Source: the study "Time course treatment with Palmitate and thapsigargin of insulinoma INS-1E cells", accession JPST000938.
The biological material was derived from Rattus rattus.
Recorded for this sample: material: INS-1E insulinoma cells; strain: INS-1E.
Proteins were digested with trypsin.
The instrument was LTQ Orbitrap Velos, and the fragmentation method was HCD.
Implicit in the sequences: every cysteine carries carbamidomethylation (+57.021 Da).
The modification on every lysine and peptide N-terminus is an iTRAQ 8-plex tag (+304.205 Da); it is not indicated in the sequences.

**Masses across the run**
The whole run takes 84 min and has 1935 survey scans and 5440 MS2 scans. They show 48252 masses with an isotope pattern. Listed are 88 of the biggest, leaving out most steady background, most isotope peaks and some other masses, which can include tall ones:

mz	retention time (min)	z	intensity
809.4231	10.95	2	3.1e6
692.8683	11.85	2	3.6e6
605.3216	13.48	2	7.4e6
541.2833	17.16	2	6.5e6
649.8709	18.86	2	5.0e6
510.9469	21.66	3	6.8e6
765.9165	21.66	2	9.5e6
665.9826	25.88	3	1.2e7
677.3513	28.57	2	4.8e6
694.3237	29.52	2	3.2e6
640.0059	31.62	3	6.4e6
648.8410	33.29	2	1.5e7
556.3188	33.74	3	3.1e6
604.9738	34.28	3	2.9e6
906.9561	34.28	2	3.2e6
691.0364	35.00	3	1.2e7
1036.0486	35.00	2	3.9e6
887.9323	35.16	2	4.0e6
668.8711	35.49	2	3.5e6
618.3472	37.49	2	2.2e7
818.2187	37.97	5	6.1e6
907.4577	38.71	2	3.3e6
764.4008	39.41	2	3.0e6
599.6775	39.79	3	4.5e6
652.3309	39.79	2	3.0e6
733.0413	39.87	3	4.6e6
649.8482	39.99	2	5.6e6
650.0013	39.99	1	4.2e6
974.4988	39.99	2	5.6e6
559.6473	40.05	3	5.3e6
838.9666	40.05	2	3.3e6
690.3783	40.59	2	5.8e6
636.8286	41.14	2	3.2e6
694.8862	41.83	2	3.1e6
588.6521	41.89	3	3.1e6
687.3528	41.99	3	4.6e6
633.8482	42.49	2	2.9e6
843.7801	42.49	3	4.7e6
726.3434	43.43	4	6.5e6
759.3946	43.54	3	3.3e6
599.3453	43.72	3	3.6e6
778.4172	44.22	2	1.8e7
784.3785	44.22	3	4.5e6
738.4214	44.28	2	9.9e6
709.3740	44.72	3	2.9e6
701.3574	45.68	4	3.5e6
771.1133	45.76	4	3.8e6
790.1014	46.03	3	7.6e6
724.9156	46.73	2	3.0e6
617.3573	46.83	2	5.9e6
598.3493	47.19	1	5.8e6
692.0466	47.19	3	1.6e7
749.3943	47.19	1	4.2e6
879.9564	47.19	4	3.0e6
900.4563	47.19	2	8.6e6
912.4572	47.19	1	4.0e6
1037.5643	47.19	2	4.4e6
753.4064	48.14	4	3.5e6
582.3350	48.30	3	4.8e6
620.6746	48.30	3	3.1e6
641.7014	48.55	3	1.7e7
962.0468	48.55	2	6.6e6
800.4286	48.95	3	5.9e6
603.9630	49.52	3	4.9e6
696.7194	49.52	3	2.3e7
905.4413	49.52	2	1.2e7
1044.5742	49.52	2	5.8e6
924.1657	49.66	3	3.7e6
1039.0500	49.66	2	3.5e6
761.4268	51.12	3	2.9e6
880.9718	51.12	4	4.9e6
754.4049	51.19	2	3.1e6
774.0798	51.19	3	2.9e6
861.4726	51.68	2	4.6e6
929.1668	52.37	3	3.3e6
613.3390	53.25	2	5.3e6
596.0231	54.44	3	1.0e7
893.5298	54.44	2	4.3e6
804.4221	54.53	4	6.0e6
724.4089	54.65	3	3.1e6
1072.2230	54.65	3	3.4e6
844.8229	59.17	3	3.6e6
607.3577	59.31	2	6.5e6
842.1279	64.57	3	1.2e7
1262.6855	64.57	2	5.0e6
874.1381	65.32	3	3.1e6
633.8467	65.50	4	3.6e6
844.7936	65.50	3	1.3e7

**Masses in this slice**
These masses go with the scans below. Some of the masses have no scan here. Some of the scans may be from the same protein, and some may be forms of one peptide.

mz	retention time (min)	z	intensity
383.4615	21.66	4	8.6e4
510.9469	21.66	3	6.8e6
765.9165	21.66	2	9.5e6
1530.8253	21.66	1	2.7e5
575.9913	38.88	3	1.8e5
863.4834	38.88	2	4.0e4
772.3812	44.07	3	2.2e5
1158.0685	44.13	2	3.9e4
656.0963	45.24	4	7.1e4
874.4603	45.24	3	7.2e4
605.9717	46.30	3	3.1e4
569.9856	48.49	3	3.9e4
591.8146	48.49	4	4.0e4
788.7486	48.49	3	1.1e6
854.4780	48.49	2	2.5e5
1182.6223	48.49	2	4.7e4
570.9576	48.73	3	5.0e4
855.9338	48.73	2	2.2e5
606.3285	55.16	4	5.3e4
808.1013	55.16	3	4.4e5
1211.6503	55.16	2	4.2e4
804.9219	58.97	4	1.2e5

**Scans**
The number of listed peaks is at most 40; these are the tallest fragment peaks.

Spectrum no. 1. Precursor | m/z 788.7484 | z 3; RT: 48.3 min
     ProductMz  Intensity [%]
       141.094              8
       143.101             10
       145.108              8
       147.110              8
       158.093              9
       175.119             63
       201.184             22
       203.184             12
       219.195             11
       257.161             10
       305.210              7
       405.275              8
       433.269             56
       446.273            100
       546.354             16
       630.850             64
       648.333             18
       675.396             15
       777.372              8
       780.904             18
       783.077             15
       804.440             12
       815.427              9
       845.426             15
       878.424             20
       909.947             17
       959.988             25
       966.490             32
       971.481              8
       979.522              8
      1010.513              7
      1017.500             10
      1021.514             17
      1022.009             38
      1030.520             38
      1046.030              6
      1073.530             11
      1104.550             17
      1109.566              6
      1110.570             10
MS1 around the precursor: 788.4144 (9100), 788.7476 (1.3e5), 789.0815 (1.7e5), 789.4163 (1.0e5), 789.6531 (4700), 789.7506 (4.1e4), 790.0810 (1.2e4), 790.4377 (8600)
Fragment annotation: 175.119 [y1 +R], 446.273 [y4 +TAV], 648.333 [y6 +SD], 777.372 [y7 +E], 878.424 [y8 +T], 630.850 [y11^2+ +LLR], 780.904 [y14^2+ +AND], 845.426 [y15^2+ +E], 909.947 [y16^2+ +E], 966.490 [y17^2+ +L], 433.269 [b1 +Q], 546.354 [b2 +L], 675.396 [b3 +E], 804.440 [b4 +E], 1104.550 [b7 +AND], 959.988 [b14^2+], 1010.513 [b15^2+ +T], 1046.030 [b16^2+ +A], 158.093 [y1-NH3], 257.161 [y2-NH3], 1017.500 [y9-NH3], 405.275 [a1], 783.077 [precursor-NH3^3+], 305.210 [cleaved tag]
Plausible peptides:
1. QLEEANDLLRTESDTAVR (99%)

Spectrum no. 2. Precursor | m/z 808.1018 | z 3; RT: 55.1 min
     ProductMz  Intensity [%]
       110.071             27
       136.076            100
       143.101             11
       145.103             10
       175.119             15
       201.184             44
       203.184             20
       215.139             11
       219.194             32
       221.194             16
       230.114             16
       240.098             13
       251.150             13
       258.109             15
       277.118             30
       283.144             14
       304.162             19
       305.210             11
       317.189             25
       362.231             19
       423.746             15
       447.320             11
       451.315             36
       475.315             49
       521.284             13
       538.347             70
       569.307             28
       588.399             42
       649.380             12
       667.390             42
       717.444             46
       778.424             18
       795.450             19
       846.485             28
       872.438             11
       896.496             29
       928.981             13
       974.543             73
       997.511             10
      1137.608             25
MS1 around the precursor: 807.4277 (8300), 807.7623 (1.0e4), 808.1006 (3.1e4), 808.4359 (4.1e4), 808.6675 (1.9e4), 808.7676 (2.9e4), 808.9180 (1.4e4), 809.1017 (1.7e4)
Fragment annotation: 451.315 [y1 +K], 538.347 [y2 +S], 667.390 [y3 +E], 795.450 [y4 +Q], 896.496 [y5 +T], 362.231 [b1 +G], 475.315 [b2 +I], 588.399 [b3 +L], 717.444 [b4 +E], 846.485 [b5 +E], 974.543 [b6 +Q], 1137.608 [b7 +Y], 649.380 [y3-H2O], 778.424 [y4-NH3], 447.320 [a2], 215.139 [int LT], 230.114 [int TQ], 240.098 [int EQ-H2O], 258.109 [int EQ], 277.118 [int FE], 136.076 [immonium Y], 305.210 [cleaved tag]
Plausible peptides:
1. GILEEQYFELTQESK (99%)

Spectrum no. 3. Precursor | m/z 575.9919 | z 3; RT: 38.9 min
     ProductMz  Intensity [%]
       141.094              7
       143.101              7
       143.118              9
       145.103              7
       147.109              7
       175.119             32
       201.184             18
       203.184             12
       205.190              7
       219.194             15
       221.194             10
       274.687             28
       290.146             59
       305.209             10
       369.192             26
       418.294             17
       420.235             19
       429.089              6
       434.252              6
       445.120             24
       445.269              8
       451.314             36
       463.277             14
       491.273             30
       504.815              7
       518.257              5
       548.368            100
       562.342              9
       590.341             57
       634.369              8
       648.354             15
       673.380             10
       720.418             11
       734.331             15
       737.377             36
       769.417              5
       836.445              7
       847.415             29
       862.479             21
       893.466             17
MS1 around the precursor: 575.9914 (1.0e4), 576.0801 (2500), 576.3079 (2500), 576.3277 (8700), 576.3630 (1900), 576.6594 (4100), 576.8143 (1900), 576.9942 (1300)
Fragment annotation: 451.314 [y1 +K], 548.368 [y2 +P], 274.687 [y2^2+], 720.418 [y4 +GD], 420.235 [b1 +D], 491.273 [b2 +A], 590.341 [b3 +V], 737.377 [b4 +M[Oxidation]], 836.445 [b5 +V], 893.466 [b6 +G], 673.380 [b4-CH4SO], 463.277 [a2], 562.342 [a3], 305.209 [cleaved tag]
Plausible peptides:
1. DAVM[Oxidation]VGLGDPK (99%)

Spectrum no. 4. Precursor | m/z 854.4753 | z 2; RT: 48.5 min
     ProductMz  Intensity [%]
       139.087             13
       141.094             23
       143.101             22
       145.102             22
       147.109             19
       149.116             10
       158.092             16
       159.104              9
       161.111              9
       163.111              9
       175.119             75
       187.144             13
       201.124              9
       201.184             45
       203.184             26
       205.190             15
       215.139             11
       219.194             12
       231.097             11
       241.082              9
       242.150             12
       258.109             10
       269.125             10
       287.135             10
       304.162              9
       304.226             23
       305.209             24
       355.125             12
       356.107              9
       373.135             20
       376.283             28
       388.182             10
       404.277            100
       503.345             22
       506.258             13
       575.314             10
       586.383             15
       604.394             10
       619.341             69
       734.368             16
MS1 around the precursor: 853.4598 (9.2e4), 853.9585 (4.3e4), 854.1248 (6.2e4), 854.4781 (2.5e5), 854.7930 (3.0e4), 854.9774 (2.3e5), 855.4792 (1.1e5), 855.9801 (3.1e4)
Fragment annotation: 175.119 [y1 +R], 304.162 [y2 +E], 506.258 [y4 +TT], 619.341 [y5 +I], 734.368 [y6 +D], 404.277 [b1 +V], 503.345 [b2 +V], 604.394 [b3 +T], 158.092 [y1-NH3], 287.135 [y2-NH3], 388.182 [y3-NH3], 586.383 [b3-H2O], 376.283 [a1], 187.144 [int TL-CO], 201.124 [int VT], 215.139 [int TL], 231.097 [int TE], 242.150 [int LQ], 258.109 [int QE], 355.125 [int QED-H2O], 373.135 [int QED], 305.209 [cleaved tag]
Plausible peptides:
1. VVTLQEDITTER (99%)

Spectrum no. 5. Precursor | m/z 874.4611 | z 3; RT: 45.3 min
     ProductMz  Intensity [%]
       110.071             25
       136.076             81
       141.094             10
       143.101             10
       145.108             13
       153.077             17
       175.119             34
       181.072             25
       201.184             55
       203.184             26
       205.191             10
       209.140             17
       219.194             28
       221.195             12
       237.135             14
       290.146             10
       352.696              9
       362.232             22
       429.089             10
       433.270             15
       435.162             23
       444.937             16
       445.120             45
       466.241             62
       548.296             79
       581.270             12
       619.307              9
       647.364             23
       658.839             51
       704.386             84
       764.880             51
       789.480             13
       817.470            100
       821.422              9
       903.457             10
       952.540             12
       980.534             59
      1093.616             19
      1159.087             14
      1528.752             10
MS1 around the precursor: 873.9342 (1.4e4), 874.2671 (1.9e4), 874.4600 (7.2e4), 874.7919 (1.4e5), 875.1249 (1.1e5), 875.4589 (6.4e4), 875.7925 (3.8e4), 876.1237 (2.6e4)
Fragment annotation: 175.119 [y1 +R], 466.241 [y3 +QY], 581.270 [y4 +D], 658.839 [y8^2+], 1528.752 [y10 +PD], 764.880 [y10^2+], 821.422 [y11^2+ +I], 362.232 [b1 +G], 433.270 [b2 +A], 548.296 [b3 +D], 647.364 [b4 +V], 704.386 [b5 +G], 817.470 [b6 +L], 980.534 [b7 +Y], 1093.616 [b8 +I], 789.480 [a6], 952.540 [a7], 136.076 [immonium Y]
Plausible peptides:
1. GADVGLYIPDSSKEDQYR (99%)

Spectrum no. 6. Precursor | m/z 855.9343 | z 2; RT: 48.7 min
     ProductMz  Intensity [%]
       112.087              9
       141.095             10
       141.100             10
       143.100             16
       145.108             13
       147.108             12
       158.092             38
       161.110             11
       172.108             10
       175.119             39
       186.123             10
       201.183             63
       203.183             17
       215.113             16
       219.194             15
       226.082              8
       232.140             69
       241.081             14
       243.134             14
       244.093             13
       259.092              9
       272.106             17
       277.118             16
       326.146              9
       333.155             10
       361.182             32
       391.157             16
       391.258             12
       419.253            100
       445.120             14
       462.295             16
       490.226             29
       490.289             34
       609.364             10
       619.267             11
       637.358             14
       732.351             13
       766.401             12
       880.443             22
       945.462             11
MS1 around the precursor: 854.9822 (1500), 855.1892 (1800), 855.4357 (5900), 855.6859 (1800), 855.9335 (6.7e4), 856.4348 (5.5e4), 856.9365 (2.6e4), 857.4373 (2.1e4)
Fragment annotation: 175.119 [y1 +R], 232.140 [y2 +G], 361.182 [y3 +E], 490.226 [y4 +E], 619.267 [y5 +E], 732.351 [y6 +L], 945.462 [y8 +NV], 419.253 [b1 +N], 490.289 [b2 +A], 637.358 [b3 +F], 766.401 [b4 +E], 880.443 [b5 +N], 158.092 [y1-NH3], 215.113 [y2-NH3], 391.258 [a1], 462.295 [a2], 609.364 [a3], 226.082 [int EN-H2O], 241.081 [int EE-H2O], 243.134 [int LE], 244.093 [int EN], 259.092 [int EE], 277.118 [int FE], 391.157 [int FEN], 112.087 [immonium R-NH3]
Plausible peptides:
1. NAFENVLEEEGR (99%)

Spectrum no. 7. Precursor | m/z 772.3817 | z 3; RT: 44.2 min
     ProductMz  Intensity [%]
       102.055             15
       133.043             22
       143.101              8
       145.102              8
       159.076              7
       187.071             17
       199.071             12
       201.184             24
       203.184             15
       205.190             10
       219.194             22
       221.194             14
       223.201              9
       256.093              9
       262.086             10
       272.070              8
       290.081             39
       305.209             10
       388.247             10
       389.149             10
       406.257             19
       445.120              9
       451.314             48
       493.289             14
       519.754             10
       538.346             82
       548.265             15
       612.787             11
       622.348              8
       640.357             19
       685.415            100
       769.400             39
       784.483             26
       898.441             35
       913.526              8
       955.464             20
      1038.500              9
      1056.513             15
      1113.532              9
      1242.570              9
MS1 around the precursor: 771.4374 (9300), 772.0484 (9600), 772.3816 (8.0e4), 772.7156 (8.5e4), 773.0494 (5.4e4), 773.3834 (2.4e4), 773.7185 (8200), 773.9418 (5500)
Fragment annotation: 451.314 [y1 +K], 538.346 [y2 +S], 685.415 [y3 +F], 784.483 [y4 +V], 913.526 [y5 +E], 406.257 [b1 +T], 493.289 [b2 +S], 640.357 [b3 +F], 769.400 [b4 +E], 898.441 [b5 +E], 955.464 [b6 +G], 1056.513 [b7 +T], 1113.532 [b8 +G], 1242.570 [b9 +E], 622.348 [b3-H2O], 1038.500 [b7-H2O], 159.076 [int GT], 187.071 [int EG], 262.086 [int EC-CO], 272.070 [int EC-H2O], 290.081 [int EC], 389.149 [int CEV], 102.055 [immonium E], 133.043 [immonium C(cam)], 305.209 [cleaved tag]
Plausible peptides:
1. TSFEEGTGECEVFSK (99%)

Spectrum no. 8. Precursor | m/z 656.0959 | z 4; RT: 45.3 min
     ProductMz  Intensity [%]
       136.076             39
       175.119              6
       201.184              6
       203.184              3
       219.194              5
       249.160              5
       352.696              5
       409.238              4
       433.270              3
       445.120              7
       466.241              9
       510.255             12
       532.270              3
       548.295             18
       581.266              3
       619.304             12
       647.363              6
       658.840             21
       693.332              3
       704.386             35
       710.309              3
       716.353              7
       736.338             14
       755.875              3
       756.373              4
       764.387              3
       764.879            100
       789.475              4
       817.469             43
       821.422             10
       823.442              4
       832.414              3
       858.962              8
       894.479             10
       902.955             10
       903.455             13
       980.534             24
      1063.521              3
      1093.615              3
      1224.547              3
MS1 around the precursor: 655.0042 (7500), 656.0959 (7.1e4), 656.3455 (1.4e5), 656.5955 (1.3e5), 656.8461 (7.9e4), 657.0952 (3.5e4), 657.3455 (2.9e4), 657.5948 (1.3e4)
Same neutral mass as scan 5, in a different charge state and at about the same time. The peaks in common include scan 5's b7, b8, y1, y3, y4, y8^2+, y10^2+ and y11^2+.
Fragment annotation: 175.119 [y1 +R], 466.241 [y3 +QY], 581.266 [y4 +D], 710.309 [y5 +E], 658.840 [y8^2+ +SSK], 716.353 [y9^2+ +D], 764.879 [y10^2+ +P], 510.255 [y10^3+], 821.422 [y11^2+ +I], 902.955 [y12^2+ +Y], 433.270 [b2 +GA], 548.295 [b3 +D], 647.363 [b4 +V], 704.386 [b5 +G], 817.469 [b6 +L], 980.534 [b7 +Y], 1093.615 [b8 +I], 755.875 [y10-H2O^2+], 789.475 [a6], 136.076 [immonium Y], 756.373 [y10-H2O^2+ isotope], 903.455 [y12^2+ isotope]
Plausible peptides:
1. GADVGLYIPDSSKEDQYR (99%)

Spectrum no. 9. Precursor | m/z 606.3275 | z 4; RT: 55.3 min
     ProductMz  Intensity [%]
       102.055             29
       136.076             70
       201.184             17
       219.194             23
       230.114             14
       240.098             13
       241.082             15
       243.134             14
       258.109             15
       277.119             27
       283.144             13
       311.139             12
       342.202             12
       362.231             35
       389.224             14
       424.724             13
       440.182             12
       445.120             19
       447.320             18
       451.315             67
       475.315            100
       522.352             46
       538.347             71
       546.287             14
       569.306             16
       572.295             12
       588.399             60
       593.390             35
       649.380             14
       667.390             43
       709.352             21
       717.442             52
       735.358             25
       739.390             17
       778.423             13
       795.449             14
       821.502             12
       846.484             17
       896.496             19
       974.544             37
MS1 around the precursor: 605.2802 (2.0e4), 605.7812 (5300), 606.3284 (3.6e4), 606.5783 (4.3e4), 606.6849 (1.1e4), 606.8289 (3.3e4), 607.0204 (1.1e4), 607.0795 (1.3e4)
The same neutral mass as scan 2, at another charge and at about the same time. Recurring here: scan 2's b4, b5, b6, y1, y2, y3, y4 and y5.
Fragment annotation: 451.315 [y1 +K], 538.347 [y2 +S], 667.390 [y3 +E], 795.449 [y4 +Q], 896.496 [y5 +T], 362.231 [b1 +G], 475.315 [b2 +I], 588.399 [b3 +L], 717.442 [b4 +E], 846.484 [b5 +E], 974.544 [b6 +Q], 649.380 [y3-H2O], 778.423 [y4-NH3], 389.224 [y4-H2O^2+], 447.320 [a2], 230.114 [int TQ], 240.098 [int EQ-H2O], 243.134 [int LE], 258.109 [int EQ], 277.119 [int FE], 283.144 [int YF-CO], 311.139 [int YF], 440.182 [int YFE], 102.055 [immonium E], 136.076 [immonium Y]
Plausible peptides:
1. GILEEQYFELTQESK (99%)

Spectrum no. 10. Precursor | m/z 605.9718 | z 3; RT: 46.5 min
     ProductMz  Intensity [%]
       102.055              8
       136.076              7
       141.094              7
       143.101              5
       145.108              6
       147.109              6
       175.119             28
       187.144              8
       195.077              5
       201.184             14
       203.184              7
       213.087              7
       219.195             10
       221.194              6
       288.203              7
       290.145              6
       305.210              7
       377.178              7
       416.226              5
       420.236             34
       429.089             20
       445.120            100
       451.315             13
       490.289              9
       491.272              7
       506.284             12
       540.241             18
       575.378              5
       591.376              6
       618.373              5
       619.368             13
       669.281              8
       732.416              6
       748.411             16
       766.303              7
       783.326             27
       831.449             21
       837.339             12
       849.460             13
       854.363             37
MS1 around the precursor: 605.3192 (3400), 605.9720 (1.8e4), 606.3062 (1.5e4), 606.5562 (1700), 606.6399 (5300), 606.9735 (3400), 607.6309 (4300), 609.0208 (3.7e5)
Fragment annotation: 175.119 [y1 +R], 290.145 [y2 +D], 377.178 [y3 +S], 540.241 [y4 +Y], 669.281 [y5 +E], 783.326 [y6 +N], 854.363 [y7 +A], 506.284 [b3 +SGG], 619.368 [b4 +I], 748.411 [b5 +E], 849.460 [b6 +T], 766.303 [y6-NH3], 837.339 [y7-NH3], 831.449 [b6-H2O], 591.376 [a4], 102.055 [immonium E], 136.076 [immonium Y], 305.210 [cleaved tag]
Plausible peptides:
1. SGGIETIANEYSDR (99%)

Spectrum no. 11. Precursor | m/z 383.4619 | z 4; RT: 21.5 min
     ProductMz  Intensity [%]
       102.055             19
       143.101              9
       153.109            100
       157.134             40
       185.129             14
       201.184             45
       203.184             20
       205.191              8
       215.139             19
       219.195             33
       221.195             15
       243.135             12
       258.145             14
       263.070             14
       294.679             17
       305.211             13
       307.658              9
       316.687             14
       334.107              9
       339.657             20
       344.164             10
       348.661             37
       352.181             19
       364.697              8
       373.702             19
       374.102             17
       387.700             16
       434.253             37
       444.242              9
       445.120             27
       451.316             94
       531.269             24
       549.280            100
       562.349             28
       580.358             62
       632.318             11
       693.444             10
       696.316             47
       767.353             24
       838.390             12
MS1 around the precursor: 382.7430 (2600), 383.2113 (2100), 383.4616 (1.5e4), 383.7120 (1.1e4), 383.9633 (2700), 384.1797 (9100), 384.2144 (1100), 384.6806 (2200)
Fragment annotation: 451.316 [y1 +K], 580.358 [y2 +E], 693.444 [y3 +L], 434.253 [b1 +E], 549.280 [b2 +D], 696.316 [b3 +M[Oxidation]], 767.353 [b4 +A], 838.390 [b5 +A], 562.349 [y2-H2O], 531.269 [b2-H2O], 632.318 [b3-CH4SO], 157.134 [int AL-CO], 185.129 [int AL], 215.139 [int LE-CO], 243.135 [int LE], 263.070 [int DM[Oxidation]], 334.107 [int DM[Oxidation]A], 102.055 [immonium E], 305.211 [cleaved tag]
Plausible peptides:
1. EDM[Oxidation]AALEK (99%)

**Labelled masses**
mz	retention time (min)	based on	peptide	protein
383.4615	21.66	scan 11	EDM[Oxidation]AALEK	Tuba1a (or a close relative)
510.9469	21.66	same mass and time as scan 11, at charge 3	EDM[Oxidation]AALEK	Tuba1a (or a close relative)
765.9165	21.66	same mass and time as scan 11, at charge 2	EDM[Oxidation]AALEK	Tuba1a (or a close relative)
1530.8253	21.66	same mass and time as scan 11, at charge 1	EDM[Oxidation]AALEK	Tuba1a (or a close relative)
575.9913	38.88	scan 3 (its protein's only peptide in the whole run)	DAVM[Oxidation]VGLGDPK	Ncapg2 (rests on one peptide)
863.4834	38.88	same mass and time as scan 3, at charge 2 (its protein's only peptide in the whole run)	DAVM[Oxidation]VGLGDPK	Ncapg2 (rests on one peptide)
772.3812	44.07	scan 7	TSFEEGTGECEVFSK	Hspa4l
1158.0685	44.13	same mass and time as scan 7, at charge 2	TSFEEGTGECEVFSK	Hspa4l
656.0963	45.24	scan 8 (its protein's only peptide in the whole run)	GADVGLYIPDSSKEDQYR	Med13l (rests on one peptide)
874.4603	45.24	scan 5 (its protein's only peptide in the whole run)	GADVGLYIPDSSKEDQYR	Med13l (rests on one peptide)
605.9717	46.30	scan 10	SGGIETIANEYSDR	Hspa4l
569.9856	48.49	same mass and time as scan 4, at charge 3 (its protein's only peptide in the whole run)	VVTLQEDITTER	Ftsj3 (rests on one peptide)
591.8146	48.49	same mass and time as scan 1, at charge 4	QLEEANDLLRTESDTAVR	Rock1
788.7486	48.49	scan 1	QLEEANDLLRTESDTAVR	Rock1
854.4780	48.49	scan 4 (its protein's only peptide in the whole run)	VVTLQEDITTER	Ftsj3 (rests on one peptide)
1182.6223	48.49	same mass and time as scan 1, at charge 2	QLEEANDLLRTESDTAVR	Rock1
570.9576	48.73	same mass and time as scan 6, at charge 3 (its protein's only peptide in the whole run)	NAFENVLEEEGR	Pdzk1ip1 (rests on one peptide)
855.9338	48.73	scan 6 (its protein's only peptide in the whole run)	NAFENVLEEEGR	Pdzk1ip1 (rests on one peptide)
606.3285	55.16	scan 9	GILEEQYFELTQESK	Rock1
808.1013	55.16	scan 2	GILEEQYFELTQESK	Rock1
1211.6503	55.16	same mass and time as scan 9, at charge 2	GILEEQYFELTQESK	Rock1
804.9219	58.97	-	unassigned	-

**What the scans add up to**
- Scans 1, 2 and 9: 2 peptides of Rho-associated protein kinase 1 (Rock1, Q63644, Rattus norvegicus). These scans cover residues 546-563 and 907-921 of its 1369 residues.
- Scans 7 and 10: 2 peptides of Heat shock 70 kDa protein 4L (Hspa4l, F7F2F3, Rattus norvegicus). These scans cover residues 199-212 and 587-601 of its 1017 residues.